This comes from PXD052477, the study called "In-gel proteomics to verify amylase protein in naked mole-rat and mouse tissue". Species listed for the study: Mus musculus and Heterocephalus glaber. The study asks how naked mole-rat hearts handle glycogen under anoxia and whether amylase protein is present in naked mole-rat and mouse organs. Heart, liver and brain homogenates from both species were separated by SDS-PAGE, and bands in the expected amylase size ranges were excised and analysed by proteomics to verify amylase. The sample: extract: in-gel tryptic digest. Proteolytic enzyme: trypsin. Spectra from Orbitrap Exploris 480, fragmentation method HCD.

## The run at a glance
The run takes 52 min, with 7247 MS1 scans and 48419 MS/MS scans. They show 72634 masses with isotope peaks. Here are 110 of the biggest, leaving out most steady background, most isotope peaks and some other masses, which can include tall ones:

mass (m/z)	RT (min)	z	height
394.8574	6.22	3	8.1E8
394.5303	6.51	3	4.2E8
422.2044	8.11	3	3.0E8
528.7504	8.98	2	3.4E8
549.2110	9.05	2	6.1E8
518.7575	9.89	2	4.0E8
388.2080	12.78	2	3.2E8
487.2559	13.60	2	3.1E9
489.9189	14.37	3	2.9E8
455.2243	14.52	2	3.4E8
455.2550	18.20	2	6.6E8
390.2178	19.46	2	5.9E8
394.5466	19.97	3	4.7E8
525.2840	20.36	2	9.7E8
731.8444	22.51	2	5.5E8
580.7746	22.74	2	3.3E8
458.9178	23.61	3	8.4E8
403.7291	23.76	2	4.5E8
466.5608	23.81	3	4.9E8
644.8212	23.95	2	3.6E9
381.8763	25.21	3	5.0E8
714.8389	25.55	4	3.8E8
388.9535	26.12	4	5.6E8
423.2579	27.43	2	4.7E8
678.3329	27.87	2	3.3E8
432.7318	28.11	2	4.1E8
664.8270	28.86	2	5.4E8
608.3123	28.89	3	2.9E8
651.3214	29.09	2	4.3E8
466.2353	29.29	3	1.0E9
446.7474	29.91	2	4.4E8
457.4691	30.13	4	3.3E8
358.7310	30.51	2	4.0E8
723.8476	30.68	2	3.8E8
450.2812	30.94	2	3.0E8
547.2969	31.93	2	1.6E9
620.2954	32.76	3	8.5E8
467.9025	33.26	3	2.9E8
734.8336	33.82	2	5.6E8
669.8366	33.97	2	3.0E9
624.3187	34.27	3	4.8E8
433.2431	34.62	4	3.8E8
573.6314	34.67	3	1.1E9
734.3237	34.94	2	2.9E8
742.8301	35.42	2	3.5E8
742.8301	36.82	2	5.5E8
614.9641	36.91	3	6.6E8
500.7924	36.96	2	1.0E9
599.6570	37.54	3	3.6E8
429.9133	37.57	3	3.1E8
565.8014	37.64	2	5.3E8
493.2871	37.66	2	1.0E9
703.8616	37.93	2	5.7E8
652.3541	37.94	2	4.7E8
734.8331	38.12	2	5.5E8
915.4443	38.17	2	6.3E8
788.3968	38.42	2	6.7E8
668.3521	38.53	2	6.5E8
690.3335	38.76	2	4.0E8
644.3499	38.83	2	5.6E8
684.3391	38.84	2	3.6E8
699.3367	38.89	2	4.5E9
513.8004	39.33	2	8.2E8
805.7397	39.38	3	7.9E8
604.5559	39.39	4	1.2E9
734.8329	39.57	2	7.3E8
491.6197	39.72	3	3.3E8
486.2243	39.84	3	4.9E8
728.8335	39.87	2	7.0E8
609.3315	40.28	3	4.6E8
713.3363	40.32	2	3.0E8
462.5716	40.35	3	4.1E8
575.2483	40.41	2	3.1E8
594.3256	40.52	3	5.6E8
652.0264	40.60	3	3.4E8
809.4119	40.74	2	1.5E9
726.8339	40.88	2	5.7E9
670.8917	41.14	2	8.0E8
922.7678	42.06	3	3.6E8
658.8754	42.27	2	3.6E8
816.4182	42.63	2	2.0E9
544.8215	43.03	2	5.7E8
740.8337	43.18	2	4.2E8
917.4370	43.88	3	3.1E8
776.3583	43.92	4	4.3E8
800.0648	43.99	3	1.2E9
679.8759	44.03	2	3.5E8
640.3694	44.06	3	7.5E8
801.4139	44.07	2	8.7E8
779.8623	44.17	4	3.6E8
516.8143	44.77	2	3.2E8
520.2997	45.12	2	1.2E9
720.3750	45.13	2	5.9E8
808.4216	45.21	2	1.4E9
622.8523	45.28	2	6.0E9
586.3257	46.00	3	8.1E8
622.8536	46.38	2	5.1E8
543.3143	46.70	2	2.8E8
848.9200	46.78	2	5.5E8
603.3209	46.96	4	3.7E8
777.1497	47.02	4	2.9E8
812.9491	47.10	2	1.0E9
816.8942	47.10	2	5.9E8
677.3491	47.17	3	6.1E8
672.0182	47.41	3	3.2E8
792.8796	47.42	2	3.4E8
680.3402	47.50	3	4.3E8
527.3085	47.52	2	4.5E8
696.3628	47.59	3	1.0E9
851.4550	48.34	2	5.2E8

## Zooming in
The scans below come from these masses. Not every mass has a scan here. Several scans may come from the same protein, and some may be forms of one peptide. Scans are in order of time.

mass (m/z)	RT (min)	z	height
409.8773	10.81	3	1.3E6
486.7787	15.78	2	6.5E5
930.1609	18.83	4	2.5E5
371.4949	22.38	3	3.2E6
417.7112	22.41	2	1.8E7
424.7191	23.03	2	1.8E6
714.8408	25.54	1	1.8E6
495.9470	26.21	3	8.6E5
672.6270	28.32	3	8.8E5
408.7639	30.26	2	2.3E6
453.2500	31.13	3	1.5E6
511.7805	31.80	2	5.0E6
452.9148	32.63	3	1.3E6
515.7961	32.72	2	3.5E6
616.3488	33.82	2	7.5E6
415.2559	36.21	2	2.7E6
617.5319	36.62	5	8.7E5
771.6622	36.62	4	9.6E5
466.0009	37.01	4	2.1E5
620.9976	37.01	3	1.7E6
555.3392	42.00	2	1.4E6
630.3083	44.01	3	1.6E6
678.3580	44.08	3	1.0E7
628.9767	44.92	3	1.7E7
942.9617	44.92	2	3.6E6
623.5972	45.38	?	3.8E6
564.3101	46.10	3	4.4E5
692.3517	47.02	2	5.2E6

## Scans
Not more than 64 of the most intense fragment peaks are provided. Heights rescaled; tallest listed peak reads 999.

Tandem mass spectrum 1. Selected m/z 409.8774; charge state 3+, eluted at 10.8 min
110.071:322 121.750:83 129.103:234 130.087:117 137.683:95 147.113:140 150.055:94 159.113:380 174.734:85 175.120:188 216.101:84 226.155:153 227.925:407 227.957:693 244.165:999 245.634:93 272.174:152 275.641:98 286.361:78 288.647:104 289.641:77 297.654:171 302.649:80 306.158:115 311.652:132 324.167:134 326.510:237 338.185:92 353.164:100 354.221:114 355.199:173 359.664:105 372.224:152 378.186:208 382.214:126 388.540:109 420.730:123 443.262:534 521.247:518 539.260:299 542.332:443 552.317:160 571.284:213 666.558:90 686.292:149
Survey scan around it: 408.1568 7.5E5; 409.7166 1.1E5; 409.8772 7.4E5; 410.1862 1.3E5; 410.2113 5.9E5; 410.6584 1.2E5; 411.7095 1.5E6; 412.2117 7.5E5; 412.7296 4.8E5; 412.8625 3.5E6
Possible identities: {"SVHGGTM[Oxidation]VAQPK": "99%"}
Source protein: Septin (Sept7, A0AAX6NZM4, Heterocephalus glaber)
Fragment matches: 147.113: y1+, 244.165: y2+, 372.224: y3+, 443.262: y4+, 542.332: y5+, 324.167: b3+, 539.260: b6+, 686.292: b7+, 129.103: y1-H2O+, 130.087: y1-NH3+, 226.155: y2-H2O+, 355.199: y3-NH3+, 306.158: b3-H2O+, 521.247: b6-H2O+, 159.113: a2+, 110.071: imm(H)

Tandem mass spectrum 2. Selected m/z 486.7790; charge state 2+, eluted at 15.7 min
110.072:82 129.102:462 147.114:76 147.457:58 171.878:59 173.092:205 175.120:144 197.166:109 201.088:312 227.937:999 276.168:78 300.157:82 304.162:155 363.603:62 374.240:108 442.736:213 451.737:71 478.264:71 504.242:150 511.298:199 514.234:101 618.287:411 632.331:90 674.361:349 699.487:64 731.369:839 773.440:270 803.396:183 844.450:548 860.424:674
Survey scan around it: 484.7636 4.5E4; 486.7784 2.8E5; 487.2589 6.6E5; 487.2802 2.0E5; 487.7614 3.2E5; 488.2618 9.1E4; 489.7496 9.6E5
Possible identities: {"KLLNAEER": "99%"}
Source protein: Septin-4 isoform X1 (Sept4, A0AAX6S304, Heterocephalus glaber)
Fragment matches: 175.120: y1+, 304.162: y2+, 504.242: y4+, 618.287: y5+, 731.369: y6+, 844.450: y7+, 478.264: p-NH3++

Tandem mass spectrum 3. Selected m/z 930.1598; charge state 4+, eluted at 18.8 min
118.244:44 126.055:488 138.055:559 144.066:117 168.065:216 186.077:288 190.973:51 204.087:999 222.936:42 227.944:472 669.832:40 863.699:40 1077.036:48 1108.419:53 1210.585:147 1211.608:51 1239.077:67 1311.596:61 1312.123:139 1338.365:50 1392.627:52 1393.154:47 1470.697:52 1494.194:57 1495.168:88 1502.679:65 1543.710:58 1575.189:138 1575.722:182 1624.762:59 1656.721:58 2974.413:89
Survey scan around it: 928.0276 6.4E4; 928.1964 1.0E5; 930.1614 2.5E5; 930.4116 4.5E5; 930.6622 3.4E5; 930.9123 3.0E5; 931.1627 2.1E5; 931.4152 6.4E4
Possible identities: no peptide assigned

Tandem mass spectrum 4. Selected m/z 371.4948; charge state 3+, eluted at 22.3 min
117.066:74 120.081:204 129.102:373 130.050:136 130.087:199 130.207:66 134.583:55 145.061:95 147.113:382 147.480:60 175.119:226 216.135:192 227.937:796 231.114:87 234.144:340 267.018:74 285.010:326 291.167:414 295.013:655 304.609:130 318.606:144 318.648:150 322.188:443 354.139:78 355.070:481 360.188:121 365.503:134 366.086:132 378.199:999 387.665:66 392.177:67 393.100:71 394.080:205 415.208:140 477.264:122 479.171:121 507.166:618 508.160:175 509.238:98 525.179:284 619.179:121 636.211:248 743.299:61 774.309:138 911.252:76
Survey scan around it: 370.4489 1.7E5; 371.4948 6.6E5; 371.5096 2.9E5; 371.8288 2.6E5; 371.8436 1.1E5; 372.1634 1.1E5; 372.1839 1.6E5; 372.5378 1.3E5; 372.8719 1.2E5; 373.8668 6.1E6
Possible identities: unidentified

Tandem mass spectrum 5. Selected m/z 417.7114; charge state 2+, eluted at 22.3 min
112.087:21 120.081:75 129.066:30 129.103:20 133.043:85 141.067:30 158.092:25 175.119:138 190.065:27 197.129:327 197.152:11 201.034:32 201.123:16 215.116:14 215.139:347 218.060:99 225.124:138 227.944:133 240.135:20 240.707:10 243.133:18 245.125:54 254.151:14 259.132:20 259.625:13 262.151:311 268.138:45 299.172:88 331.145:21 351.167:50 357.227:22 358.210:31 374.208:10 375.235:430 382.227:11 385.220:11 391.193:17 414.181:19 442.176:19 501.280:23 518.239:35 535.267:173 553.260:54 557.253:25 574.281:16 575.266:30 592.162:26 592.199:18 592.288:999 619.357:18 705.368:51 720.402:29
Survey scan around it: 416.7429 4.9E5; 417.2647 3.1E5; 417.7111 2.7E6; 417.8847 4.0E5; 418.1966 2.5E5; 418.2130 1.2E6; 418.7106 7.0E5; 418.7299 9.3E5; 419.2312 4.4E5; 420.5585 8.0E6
Possible identities: {"ELGC[Carbamidomethyl]LSR": "99%"}
Source protein: Sorting and assembly machinery component 50 homolog (Samm50, Q8BGH2, Mus musculus)
Fragment matches: 175.119: y1+, 262.151: y2+, 375.235: y3+, 535.267: y4+, 268.138: y4++, 592.288: y5+, 705.368: y6+, 243.133: b2+, 158.092: y1-NH3+, 245.125: y2-NH3+, 357.227: y3-H2O+, 358.210: y3-NH3+, 518.239: y4-NH3+, 259.132: y4-H2O++, 259.625: y4-NH3++, 574.281: y5-H2O+, 575.266: y5-NH3+, 225.124: b2-H2O+, 442.176: b4-H2O+, 215.139: a2+, 190.065: internal GC[Carbamidomethyl]-CO, 201.123: internal LS, 218.060: internal GC[Carbamidomethyl], 331.145: internal LGC[Carbamidomethyl], 112.087: imm(R-NH3), 133.043: imm(C(cam))

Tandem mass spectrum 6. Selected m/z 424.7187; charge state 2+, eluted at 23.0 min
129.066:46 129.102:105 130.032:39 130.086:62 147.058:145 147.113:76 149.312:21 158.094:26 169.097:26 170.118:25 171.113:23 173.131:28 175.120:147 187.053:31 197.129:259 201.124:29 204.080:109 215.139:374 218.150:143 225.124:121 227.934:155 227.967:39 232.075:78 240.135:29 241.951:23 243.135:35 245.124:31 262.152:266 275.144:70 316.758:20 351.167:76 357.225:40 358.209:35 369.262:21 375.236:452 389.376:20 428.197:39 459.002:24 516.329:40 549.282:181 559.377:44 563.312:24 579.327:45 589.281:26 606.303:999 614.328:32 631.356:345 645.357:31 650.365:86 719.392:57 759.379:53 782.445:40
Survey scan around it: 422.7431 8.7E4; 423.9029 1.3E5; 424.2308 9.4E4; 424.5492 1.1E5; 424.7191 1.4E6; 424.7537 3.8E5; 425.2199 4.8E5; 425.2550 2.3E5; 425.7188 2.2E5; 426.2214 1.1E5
Against scan 5, the neutral mass is about 14.01 Da heavier. The peaks in common include that scan's b2+, y1+, y2+ and y3+. Moved by the same mass, divided by the ion's charge: scan 5's y4+ to 549.282, y4++ to 275.144, y5+ to 606.303, y6+ to 719.392.
Possible identities: {"ELGC[Propionamide]LSR": "90%"}
Source protein: Sorting and assembly machinery component 50 homolog (Samm50, Q8BGH2, Mus musculus)
Fragment matches: 175.120: y1+, 262.152: y2+, 375.236: y3+, 549.282: y4+, 275.144: y4++, 606.303: y5+, 719.392: y6+, 243.135: b2+, 158.094: y1-NH3+, 245.124: y2-NH3+, 357.225: y3-H2O+, 358.209: y3-NH3+, 589.281: y5-NH3+, 225.124: b2-H2O+, 215.139: a2+, 171.113: internal LG, 173.131: internal LS-CO, 201.124: internal LS, 204.080: internal GC[Propionamide]-CO, 232.075: internal GC[Propionamide]

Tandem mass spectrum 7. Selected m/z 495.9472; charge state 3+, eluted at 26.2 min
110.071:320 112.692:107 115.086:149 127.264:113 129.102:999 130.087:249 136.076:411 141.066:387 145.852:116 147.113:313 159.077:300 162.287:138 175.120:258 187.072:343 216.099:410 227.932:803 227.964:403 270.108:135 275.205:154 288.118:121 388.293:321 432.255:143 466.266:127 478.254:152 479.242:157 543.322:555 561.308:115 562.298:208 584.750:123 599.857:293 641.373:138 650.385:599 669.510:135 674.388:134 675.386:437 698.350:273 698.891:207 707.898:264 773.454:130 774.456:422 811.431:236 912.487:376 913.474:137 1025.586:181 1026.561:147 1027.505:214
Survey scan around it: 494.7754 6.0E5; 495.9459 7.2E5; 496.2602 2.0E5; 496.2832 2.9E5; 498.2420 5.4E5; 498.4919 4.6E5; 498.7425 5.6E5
Possible identities: {"ADTLTRPEVDLKK": "99%"}
Source protein: Septin-4 isoform X1 (Sept4, A0AAX6S304, Heterocephalus glaber)
Fragment matches: 147.113: y1+, 275.205: y2+, 388.293: y3+, 543.322: y9++, 599.857: y10++, 650.385: y11++, 707.898: y12++, 187.072: b2+, 288.118: b3+, 129.102: y1-H2O+, 130.087: y1-NH3+, 641.373: y11-H2O++, 698.891: y12-H2O++, 270.108: b3-H2O+, 159.077: a2+

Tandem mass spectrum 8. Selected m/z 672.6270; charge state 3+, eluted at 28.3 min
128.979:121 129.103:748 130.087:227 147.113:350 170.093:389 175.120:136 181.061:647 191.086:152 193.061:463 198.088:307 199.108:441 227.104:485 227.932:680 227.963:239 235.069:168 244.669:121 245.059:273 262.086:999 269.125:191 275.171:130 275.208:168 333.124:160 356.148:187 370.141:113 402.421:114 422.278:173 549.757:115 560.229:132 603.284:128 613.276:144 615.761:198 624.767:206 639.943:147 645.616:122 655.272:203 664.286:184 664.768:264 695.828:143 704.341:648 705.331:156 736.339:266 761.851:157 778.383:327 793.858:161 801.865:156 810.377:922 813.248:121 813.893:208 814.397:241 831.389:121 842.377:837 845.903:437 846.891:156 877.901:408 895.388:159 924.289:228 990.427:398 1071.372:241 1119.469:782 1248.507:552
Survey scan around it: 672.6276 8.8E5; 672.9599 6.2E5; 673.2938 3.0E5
Possible identities: {"NM[Oxidation]APDLRQDFNMM[Dioxidation]EQK": "20%", "NM[Oxidation]APDLRQDFNM[Dioxidation]MEQK": "20%", "something unlisted": "60%"}
Source protein: Alpha-adducin (Add1, A0AAX6T3R2, Heterocephalus glaber), if the peptide is right
Fragment matches for the leading candidate: 147.113: y1+, 275.171: y2+, 736.339: y11++, 793.858: y12++, 842.377: y13++, 877.901: y14++, 262.086: b2+, 333.124: b3+, 814.397: b7+, 129.103: y1-H2O+, 130.087: y1-NH3+, 198.088: b2-CH4SO+, 245.059: b2-NH3+, 269.125: b3-CH4SO+

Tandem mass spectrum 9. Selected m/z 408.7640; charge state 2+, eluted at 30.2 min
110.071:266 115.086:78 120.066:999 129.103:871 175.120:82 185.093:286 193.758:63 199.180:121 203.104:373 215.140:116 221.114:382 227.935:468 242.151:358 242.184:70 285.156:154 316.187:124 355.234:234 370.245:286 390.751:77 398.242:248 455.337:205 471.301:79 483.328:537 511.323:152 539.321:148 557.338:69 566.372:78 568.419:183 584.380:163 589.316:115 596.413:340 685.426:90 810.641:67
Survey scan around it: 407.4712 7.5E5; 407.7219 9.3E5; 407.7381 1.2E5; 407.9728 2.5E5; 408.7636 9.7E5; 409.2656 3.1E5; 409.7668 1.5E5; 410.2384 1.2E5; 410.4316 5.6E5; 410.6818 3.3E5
Possible identities: {"KIILQTT": "75%", "KIIQLTT": "10%", "something unlisted": "15%"}
Source protein: Olfactory receptor (Or5b113, Q8VFW1, Mus musculus), if the peptide is right
Fragment matches for the leading candidate: 120.066: y1+, 221.114: y2+, 242.184: b2+, 596.413: b5+, 203.104: y2-H2O+, 557.338: y5-H2O+, 568.419: a5+, 355.234: internal ILQ

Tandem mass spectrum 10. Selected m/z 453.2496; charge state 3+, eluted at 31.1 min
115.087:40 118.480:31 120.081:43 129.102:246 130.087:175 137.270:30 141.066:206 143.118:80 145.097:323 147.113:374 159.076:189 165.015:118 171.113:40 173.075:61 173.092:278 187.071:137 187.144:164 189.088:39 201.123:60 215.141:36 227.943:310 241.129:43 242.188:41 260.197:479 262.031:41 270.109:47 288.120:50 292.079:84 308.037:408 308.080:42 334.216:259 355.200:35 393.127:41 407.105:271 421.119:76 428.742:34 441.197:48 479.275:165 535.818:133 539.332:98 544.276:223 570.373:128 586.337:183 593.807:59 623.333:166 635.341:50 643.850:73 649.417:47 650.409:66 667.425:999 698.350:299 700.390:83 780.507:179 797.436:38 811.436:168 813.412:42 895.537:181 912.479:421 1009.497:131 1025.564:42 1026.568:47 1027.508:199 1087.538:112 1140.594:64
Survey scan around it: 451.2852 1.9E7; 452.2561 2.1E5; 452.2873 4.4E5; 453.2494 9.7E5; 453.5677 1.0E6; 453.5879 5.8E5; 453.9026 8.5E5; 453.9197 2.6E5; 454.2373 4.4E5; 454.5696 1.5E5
Compared with scan 7, this peptide measures about 128.09 Da lighter. The peaks in common include scan 7's b2+, b3+ and y1+. Moved by the same mass, divided by the ion's charge: that scan's y3+ to 260.197 (y2+ here), y9++ to 479.275 (y8++ here), y10++ to 535.818 (y9++ here), y11++ to 586.337 (y10++ here), y12++ to 643.850 (y11++ here).
Possible identities: {"ADTLTRPEVDLK": "99%"}
Source protein: Septin-4 isoform X1 (Sept4, A0AAX6S304, Heterocephalus glaber)
Fragment matches: 147.113: y1+, 260.197: y2+, 700.390: y6+, 428.742: y7++, 479.275: y8++, 535.818: y9++, 586.337: y10++, 643.850: y11++, 187.071: b2+, 288.120: b3+, 129.102: y1-H2O+, 130.087: y1-NH3+, 242.188: y2-H2O+, 635.341: y11-NH3++, 270.109: b3-H2O+, 159.076: a2+, 441.197: internal PEVD

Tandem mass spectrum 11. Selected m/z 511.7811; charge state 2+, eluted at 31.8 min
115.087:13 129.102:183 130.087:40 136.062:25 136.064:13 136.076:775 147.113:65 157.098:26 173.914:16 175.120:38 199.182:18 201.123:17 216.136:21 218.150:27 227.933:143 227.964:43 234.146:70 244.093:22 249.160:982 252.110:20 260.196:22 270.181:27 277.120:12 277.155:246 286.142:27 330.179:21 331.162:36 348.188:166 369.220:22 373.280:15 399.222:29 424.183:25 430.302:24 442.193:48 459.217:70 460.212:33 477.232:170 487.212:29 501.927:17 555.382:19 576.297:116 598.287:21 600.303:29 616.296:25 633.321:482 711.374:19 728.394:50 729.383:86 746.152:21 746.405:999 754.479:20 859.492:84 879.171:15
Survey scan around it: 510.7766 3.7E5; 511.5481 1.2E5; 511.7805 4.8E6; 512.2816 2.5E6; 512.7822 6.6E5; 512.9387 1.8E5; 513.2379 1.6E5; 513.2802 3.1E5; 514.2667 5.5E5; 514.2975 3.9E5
Possible identities: {"YLAVDLSNK": "80%", "something unlisted": "20%"}
Source protein: Deuterosome assembly protein 1 (Deup1, Q7M6Y5, Mus musculus), if the peptide is right
Fragment matches: 147.113: y1+, 576.297: y5+, 746.405: y7+, 859.492: y8+, 277.155: b2+, 348.188: b3+, 129.102: y1-H2O+, 130.087: y1-NH3+, 331.162: y3-NH3+, 728.394: y7-H2O+, 729.383: y7-NH3+, 330.179: b3-H2O+, 249.160: a2+, 201.123: internal LS, 286.142: internal AVD, 399.222: internal LAVD, 136.076: imm(Y)

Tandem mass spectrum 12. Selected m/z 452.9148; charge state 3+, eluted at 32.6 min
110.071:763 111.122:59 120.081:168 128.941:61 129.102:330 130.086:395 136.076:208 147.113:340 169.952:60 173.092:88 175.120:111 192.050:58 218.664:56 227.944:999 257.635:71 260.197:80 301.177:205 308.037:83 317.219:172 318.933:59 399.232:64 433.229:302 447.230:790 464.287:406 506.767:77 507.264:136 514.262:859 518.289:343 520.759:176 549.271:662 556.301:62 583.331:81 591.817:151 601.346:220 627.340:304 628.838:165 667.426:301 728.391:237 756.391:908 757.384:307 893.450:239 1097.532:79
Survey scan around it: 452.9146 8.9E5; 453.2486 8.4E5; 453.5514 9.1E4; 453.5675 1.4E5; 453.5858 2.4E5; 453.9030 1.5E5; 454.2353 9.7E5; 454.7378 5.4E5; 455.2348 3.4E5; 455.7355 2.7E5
Possible identities: {"IREDIEHFGIK": "99%"}
Source protein: Septin-4 isoform X1 (Sept4, A0AAX6S304, Heterocephalus glaber)
Fragment matches: 147.113: y1+, 260.197: y2+, 317.219: y3+, 464.287: y4+, 601.346: y5+, 301.177: y5++, 399.232: b3+, 514.262: b4+, 257.635: b4++, 627.340: b5+, 756.391: b6+, 893.450: b7+, 447.230: b7++, 520.759: b8++, 1097.532: b9+, 549.271: b9++, 129.102: y1-H2O+, 130.086: y1-NH3+, 728.391: a6+, 110.071: imm(H), 120.081: imm(F)

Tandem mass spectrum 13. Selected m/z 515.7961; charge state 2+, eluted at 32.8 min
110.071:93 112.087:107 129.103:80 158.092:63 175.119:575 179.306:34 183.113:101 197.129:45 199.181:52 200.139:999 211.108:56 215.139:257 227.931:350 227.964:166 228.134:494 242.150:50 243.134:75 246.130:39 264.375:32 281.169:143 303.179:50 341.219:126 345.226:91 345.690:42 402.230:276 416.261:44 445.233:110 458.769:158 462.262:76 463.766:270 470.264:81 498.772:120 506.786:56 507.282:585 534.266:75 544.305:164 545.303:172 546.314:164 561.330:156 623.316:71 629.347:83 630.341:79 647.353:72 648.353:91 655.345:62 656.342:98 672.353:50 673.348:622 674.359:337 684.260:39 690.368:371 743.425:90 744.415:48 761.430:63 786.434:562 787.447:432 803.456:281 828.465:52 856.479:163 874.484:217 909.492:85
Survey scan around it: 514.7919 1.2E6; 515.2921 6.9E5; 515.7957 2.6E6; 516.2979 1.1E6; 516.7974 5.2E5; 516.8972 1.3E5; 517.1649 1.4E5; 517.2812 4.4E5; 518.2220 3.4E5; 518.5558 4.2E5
Possible identities: {"NLIEVMRR": "98%"}
Source protein: Sorting and assembly machinery component 50 homolog (Samm50, Q8BGH2, Mus musculus)
Fragment matches: 175.119: y1+, 462.262: y3+, 561.330: y4+, 281.169: y4++, 690.368: y5+, 345.690: y5++, 803.456: y6+, 402.230: y6++, 458.769: y7++, 228.134: b2+, 341.219: b3+, 470.264: b4+, 856.479: b7+, 158.092: y1-NH3+, 445.233: y3-NH3+, 544.305: y4-NH3+, 672.353: y5-H2O+, 673.348: y5-NH3+, 786.434: y6-NH3+, 211.108: b2-NH3+, 200.139: a2+, 506.786: p-H2O++, 507.282: p-NH3++, 215.139: internal IE-CO, 243.134: internal IE, 112.087: imm(R-NH3)

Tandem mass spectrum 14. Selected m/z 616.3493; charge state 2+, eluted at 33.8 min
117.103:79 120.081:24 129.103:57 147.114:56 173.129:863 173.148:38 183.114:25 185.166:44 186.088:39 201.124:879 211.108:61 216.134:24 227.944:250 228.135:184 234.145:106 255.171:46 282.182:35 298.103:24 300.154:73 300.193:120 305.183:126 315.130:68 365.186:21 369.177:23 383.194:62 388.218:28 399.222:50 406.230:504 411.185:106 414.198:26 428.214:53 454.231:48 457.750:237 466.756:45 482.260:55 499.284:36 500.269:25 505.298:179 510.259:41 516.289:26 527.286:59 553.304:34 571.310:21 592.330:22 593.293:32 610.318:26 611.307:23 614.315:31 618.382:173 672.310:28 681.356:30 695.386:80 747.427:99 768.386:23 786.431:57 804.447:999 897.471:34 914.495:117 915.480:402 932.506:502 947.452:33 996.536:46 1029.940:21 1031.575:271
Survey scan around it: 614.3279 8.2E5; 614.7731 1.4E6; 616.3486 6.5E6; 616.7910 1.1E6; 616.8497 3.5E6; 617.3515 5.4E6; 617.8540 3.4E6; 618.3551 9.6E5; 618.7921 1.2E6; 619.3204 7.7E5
Possible identities: {"SLVQGELVTASK": "99%"}
Source protein: a variant or close relative of Alpha-adducin (Add1, A0AAX6T3R2, Heterocephalus glaber)
Fragment matches: 147.114: y1+, 234.145: y2+, 305.183: y3+, 406.230: y4+, 505.298: y5+, 618.382: y6+, 747.427: y7+, 804.447: y8+, 932.506: y9+, 466.756: y9++, 1031.575: y10+, 516.289: y10++, 201.124: b2+, 300.193: b3+, 614.315: b6+, 129.103: y1-H2O+, 216.134: y2-H2O+, 388.218: y4-H2O+, 786.431: y8-H2O+, 914.495: y9-H2O+, 915.480: y9-NH3+, 457.750: y9-H2O++, 183.114: b2-H2O+, 282.182: b3-H2O+, 173.129: a2+, 186.088: internal QG, 228.135: internal VQ, 300.154: internal GEL, 315.130: internal QGE, 399.222: internal GELV, 414.198: internal VQGE, 428.214: internal QGEL

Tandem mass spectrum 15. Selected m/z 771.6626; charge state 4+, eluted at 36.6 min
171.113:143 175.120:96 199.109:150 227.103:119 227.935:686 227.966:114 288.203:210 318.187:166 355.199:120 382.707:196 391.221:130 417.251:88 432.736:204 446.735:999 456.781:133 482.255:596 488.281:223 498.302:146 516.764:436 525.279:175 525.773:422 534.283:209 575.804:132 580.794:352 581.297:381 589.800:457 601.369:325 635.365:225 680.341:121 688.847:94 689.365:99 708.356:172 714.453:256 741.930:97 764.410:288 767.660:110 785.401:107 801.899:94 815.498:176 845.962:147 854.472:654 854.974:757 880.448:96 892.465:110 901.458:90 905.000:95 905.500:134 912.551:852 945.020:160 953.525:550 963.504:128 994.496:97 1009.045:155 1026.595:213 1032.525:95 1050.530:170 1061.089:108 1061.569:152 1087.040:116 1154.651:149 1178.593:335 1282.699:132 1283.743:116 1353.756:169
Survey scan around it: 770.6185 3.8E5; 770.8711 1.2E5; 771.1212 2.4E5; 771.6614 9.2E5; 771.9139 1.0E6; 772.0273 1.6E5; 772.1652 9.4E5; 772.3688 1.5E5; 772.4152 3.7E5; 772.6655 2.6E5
Possible identities: {"LRVEHEQASQPTPEKAQQNPTLLAELR": "99%"}
Source protein: Dystrobrevin alpha (Dtna, Q9D2N4, Mus musculus)
Fragment matches: 175.120: y1+, 288.203: y2+, 417.251: y3+, 488.281: y4+, 601.369: y5+, 714.453: y6+, 815.498: y7+, 912.551: y8+, 456.781: y8++, 1026.595: y9+, 1154.651: y10+, 1282.699: y11+, 1353.756: y12+, 854.472: y15++, 905.000: y16++, 953.525: y17++, 498.302: b4+, 635.365: b5+, 318.187: b5++, 764.410: b6+, 382.707: b6++, 892.465: b7+, 446.735: b7++, 963.504: b8+, 482.255: b8++, 1050.530: b9+, 525.773: b9++, 1178.593: b10+, 589.800: b10++, 688.847: b12++, 801.899: b14++, 901.458: b16++, 845.962: y15-NH3++, 945.020: y17-NH3++, 1009.045: y18-NH3++, 1032.525: b9-H2O+, 516.764: b9-H2O++, 580.794: b10-H2O++, 680.341: b12-NH3++, 171.113: internal PT-CO, 199.109: internal PT, 227.103: internal PE, 355.199: internal PEK, 581.297: b10-H2O++ M+1, 854.974: y15++ M+1, 905.500: y16++ M+1

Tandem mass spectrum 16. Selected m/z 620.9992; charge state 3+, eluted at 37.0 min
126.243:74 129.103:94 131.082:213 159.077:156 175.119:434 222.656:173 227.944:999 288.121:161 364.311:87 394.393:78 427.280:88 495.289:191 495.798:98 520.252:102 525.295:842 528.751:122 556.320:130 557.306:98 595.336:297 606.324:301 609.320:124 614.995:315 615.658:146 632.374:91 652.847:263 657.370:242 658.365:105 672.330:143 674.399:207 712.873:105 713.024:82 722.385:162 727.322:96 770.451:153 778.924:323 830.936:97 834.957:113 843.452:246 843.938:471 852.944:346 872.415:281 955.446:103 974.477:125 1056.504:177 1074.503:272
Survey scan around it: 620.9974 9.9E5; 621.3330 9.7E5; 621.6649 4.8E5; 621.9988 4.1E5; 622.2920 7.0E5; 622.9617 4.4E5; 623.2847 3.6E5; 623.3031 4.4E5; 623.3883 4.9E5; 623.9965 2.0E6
Possible identities: {"SAEIRDAETTLTELRR": "99%"}
Source protein: Keratin, type I cytoskeletal 18 (Krt18, P05784, Mus musculus) (or a close relative)
Fragment matches: 175.119: y1+, 222.656: y3++, 674.399: y5+, 495.289: y8++, 595.336: y10++, 652.847: y11++, 525.295: y13+++, 159.077: b2+, 288.121: b3+, 557.306: b5+, 672.330: b6+, 872.415: b8+, 1074.503: b10+, 843.938: b15++, 427.280: y3-NH3+, 556.320: y4-NH3+, 657.370: y5-NH3+, 770.451: y6-NH3+, 722.385: y12-NH3++, 778.924: y13-NH3++, 843.452: y14-NH3++, 955.446: b9-H2O+, 1056.504: b10-H2O+, 528.751: b10-H2O++, 131.082: a2+, 614.995: p-H2O+++

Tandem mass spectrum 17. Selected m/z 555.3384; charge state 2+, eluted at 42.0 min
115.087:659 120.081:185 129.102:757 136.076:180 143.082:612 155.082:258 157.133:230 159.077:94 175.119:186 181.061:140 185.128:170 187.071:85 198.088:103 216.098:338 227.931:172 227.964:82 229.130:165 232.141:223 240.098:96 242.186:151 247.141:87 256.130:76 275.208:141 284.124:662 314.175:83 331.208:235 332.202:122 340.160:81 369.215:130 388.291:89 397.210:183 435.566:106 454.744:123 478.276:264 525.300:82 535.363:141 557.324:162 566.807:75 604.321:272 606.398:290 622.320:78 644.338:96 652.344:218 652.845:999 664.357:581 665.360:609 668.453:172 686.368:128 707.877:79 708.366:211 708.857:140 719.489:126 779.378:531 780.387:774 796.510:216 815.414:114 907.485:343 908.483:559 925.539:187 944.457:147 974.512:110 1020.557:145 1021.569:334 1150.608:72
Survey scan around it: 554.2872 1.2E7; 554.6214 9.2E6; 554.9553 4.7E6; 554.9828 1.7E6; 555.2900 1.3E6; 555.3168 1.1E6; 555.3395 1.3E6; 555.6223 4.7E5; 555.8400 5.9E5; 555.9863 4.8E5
Possible identities: {"ALEQLPLAVR": "45%", "something unlisted": "55%"}
Source protein: Cell death regulator Aven (Aven, Q9D9K3, Mus musculus), if the peptide is right
Fragment matches: 175.119: y1+, 668.453: y6+, 796.510: y7+, 925.539: y8+, 185.128: b2+, 314.175: b3+, 157.133: a2+
Likely also present: AASQPGELKDWFVGR, charge 3, m/z 554.29; its peaks: 143.082: b2+, 232.141: y2+, 331.208: y3+, 478.276: y4+, 664.357: y5+, 907.485: y7+

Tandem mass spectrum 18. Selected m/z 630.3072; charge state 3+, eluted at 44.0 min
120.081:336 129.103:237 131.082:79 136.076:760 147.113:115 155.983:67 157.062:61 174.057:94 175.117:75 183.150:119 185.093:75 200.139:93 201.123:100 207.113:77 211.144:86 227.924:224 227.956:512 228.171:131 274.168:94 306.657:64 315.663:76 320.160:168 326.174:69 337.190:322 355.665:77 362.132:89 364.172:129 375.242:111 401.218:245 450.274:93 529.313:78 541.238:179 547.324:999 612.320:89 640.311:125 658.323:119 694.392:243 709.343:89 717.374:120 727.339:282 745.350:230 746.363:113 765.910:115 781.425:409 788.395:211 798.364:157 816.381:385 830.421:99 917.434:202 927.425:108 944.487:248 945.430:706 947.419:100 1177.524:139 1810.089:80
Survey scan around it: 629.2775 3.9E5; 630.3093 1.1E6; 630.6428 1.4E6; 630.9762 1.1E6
Possible identities: {"ETDRGVSAEYSFPLW[Trp->Kynurenin]K": "90%"}
Source protein: Sorting and assembly machinery component 50 homolog (Samm50, Q8BGH2, Mus musculus)
Fragment matches: 147.113: y1+, 337.190: y2+, 450.274: y3+, 547.324: y4+, 274.168: y4++, 694.392: y5+, 781.425: y6+, 944.487: y7+, 658.323: b6+, 745.350: b7+, 816.381: b8+, 945.430: b9+, 129.103: y1-H2O+, 320.160: y2-NH3+, 529.313: y4-H2O+, 541.238: b5-H2O+, 640.311: b6-H2O+, 727.339: b7-H2O+, 364.172: b7-H2O++, 798.364: b8-H2O+, 927.425: b9-H2O+, 1177.524: b11-H2O+, 788.395: a8+, 917.434: a9+, 183.150: internal PL-CO, 211.144: internal PL, 401.218: internal PLW[Trp->Kynurenin], 120.081: imm(F), 136.076: imm(Y)

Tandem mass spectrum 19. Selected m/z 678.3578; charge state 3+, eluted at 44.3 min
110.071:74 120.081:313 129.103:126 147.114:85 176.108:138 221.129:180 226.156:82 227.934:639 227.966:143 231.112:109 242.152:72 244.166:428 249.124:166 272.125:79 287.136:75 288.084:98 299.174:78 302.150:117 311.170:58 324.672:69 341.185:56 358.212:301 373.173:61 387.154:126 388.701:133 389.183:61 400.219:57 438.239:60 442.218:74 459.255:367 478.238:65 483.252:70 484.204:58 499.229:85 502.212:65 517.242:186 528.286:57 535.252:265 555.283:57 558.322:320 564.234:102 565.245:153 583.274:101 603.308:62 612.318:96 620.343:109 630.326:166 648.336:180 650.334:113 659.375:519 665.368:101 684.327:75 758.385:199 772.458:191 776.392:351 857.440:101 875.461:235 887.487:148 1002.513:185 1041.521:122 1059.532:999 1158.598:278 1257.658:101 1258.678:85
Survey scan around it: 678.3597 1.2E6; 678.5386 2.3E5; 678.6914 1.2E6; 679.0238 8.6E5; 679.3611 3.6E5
Possible identities: no reliable match

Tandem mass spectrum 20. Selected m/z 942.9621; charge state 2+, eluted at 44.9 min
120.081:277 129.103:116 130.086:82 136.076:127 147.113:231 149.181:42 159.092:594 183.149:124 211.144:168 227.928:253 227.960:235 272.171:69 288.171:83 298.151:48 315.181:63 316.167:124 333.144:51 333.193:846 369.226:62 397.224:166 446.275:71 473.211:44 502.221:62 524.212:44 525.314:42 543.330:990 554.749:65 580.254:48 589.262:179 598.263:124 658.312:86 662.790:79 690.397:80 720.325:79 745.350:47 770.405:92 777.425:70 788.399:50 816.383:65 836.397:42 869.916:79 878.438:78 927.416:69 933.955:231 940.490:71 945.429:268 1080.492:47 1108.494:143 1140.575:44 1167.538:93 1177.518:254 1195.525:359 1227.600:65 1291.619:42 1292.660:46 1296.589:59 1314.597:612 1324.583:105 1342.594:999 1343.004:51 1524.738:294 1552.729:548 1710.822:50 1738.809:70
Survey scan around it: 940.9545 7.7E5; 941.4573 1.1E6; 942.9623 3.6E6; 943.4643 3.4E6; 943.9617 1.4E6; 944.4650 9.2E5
Compared with scan 18, this peptide measures about 3.99 Da lighter. Recurring here: that scan's b6+, b7+, b8+, b9+ and y1+. Moved by the same mass: scan 18's y2+ to 333.193, y3+ to 446.275, y4+ to 543.330, y5+ to 690.397, y6+ to 777.425.
Possible identities: {"ETDRGVSAEYSFPLWK": "99%"}
Source protein: Sorting and assembly machinery component 50 homolog (Samm50, Q8BGH2, Mus musculus)
Fragment matches: 147.113: y1+, 333.193: y2+, 446.275: y3+, 543.330: y4+, 690.397: y5+, 777.425: y6+, 940.490: y7+, 1140.575: y9+, 1227.600: y10+, 770.405: y13++, 878.438: y15++, 502.221: b4+, 658.312: b6+, 745.350: b7+, 816.383: b8+, 945.429: b9+, 473.211: b9++, 1108.494: b10+, 554.749: b10++, 1195.525: b11+, 598.263: b11++, 1342.594: b12+, 720.325: b13++, 1552.729: b14+, 1738.809: b15+, 869.916: b15++, 129.103: y1-H2O+, 130.086: y1-NH3+, 315.181: y2-H2O+, 316.167: y2-NH3+, 927.416: b9-H2O+, 1177.518: b11-H2O+, 589.262: b11-H2O++, 1324.583: b12-H2O+, 662.790: b12-H2O++, 1080.492: a10+, 1314.597: a12+, 1524.738: a14+, 1710.822: a15+, 933.955: p-H2O++, 183.149: internal PL-CO, 211.144: internal PL, 397.224: internal PLW, 120.081: imm(F), 136.076: imm(Y), 159.092: imm(W)

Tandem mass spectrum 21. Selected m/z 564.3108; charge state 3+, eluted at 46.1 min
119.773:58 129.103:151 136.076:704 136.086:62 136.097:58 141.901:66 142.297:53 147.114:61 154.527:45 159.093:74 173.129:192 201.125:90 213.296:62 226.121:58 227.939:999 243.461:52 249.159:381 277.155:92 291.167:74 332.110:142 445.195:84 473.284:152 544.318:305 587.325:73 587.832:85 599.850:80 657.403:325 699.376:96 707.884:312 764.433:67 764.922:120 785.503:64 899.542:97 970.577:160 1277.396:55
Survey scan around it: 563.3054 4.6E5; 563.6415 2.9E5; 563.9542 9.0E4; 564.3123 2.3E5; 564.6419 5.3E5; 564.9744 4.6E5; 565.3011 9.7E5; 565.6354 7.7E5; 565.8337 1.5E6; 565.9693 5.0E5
Possible identities: {"YLSEDIANKLAGALGR": "99%"}
Source protein: 2-hydroxyacylsphingosine 1-beta-galactosyltransferase (Ugt8, Q64676, Mus musculus)
Fragment matches: 473.284: y5+, 544.318: y6+, 657.403: y7+, 785.503: y8+, 899.542: y9+, 970.577: y10+, 599.850: y12++, 707.884: y14++, 764.433: y15++, 277.155: b2+, 699.376: y14-NH3++, 249.159: a2+, 173.129: internal LS-CO, 201.125: internal LS, 332.110: internal SED, 445.195: internal LSED, 136.076: imm(Y)

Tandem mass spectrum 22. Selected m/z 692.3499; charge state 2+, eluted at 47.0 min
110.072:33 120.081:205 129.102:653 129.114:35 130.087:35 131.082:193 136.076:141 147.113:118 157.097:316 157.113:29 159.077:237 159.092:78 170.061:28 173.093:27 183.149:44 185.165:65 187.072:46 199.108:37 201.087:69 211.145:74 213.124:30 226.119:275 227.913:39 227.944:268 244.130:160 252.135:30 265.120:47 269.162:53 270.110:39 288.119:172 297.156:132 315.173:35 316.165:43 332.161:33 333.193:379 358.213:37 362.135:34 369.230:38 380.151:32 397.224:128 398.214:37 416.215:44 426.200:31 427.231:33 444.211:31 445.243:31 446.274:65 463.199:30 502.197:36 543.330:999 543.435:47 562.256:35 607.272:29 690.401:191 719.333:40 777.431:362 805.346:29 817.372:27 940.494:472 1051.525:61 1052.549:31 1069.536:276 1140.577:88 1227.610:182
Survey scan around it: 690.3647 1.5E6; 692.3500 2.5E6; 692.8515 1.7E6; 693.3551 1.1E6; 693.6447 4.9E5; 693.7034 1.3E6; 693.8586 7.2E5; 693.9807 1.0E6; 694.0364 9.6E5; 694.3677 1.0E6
Against scan 20, this peptide measures about 501.22 Da lighter. The peaks in common include that scan's y2+, y3+, y4+, y5+, y6+, y7+, y9+ and y10+. Shifted by that mass: that scan's b7+ to 244.130 (b3+ here), b9+ to 444.211 (b5+ here), b10+ to 607.272 (b6+ here).
Possible identities: {"GVSAEYSFPLWK": "99%"}
Source protein: Sorting and assembly machinery component 50 homolog (Samm50, Q8BGH2, Mus musculus)
Fragment matches: 147.113: y1+, 333.193: y2+, 446.274: y3+, 543.330: y4+, 690.401: y5+, 777.431: y6+, 940.494: y7+, 1069.536: y8+, 1140.577: y9+, 1227.610: y10+, 157.097: b2+, 244.130: b3+, 444.211: b5+, 607.272: b6+, 130.087: y1-NH3+, 316.165: y2-NH3+, 226.119: b3-H2O+, 297.156: b4-H2O+, 426.200: b5-H2O+, 129.102: a2+, 416.215: a5+, 131.082: internal SA-CO, 159.077: internal SA, 173.093: internal AE-CO, 183.149: internal PL-CO, 201.087: internal AE, 211.145: internal PL, 270.110: internal SAE-H2O, 288.119: internal SAE, 332.161: internal SFP, 358.213: internal FPL, 397.224: internal PLW, 445.243: internal SFPL, 120.081: imm(F), 136.076: imm(Y), 159.092: imm(W)

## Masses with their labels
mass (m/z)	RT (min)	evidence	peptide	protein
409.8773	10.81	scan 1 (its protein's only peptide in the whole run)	SVHGGTM[Oxidation]VAQPK	Sept7 (rests on one peptide)
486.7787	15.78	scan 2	KLLNAEER	Sept4
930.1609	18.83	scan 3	unlabelled	-
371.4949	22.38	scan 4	unlabelled	-
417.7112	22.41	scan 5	ELGC[Carbamidomethyl]LSR	Samm50
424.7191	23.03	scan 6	ELGC[Propionamide]LSR	Samm50
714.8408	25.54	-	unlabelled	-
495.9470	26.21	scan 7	ADTLTRPEVDLKK	Sept4
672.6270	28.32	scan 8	NM[Oxidation]APDLRQDFNMM[Dioxidation]EQK (only a guess)	Add1, if the peptide is right
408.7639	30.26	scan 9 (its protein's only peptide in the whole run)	KIILQTT (uncertain)	Or5b113, if the peptide is right (rests on one peptide)
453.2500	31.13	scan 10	ADTLTRPEVDLK	Sept4
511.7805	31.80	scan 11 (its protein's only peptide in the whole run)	YLAVDLSNK (uncertain)	Deup1, if the peptide is right (rests on one peptide)
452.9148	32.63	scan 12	IREDIEHFGIK	Sept4
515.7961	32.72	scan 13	NLIEVMRR	Samm50
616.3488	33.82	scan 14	SLVQGELVTASK	a variant or close relative of Add1
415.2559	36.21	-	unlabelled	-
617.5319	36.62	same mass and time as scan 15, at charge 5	LRVEHEQASQPTPEKAQQNPTLLAELR	Dtna
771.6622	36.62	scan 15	LRVEHEQASQPTPEKAQQNPTLLAELR	Dtna
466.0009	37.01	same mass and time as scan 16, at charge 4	SAEIRDAETTLTELRR	Krt18 (or a close relative)
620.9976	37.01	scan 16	SAEIRDAETTLTELRR	Krt18 (or a close relative)
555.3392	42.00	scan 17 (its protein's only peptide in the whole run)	ALEQLPLAVR (only a guess)	Aven, if the peptide is right (rests on one peptide)
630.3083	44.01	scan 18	ETDRGVSAEYSFPLW[Trp->Kynurenin]K	Samm50
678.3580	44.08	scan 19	unlabelled	-
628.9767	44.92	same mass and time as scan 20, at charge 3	ETDRGVSAEYSFPLWK	Samm50
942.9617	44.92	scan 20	ETDRGVSAEYSFPLWK	Samm50
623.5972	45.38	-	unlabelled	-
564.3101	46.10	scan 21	YLSEDIANKLAGALGR	Ugt8
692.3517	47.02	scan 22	GVSAEYSFPLWK	Samm50

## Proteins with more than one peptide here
- Scans 2, 7, 10 and 12: 4 peptides of Septin-4 isoform X1 (Sept4, A0AAX6S304, Heterocephalus glaber). These scans cover residues 689-696, 806-818 and 821-831 of its 993 residues.
- Scans 5, 6, 13, 18, 20 and 22: 4 peptides of Sorting and assembly machinery component 50 homolog (Samm50, Q8BGH2, Mus musculus). These scans cover residues 75-82, 206-221 and 234-240 of its 469 residues.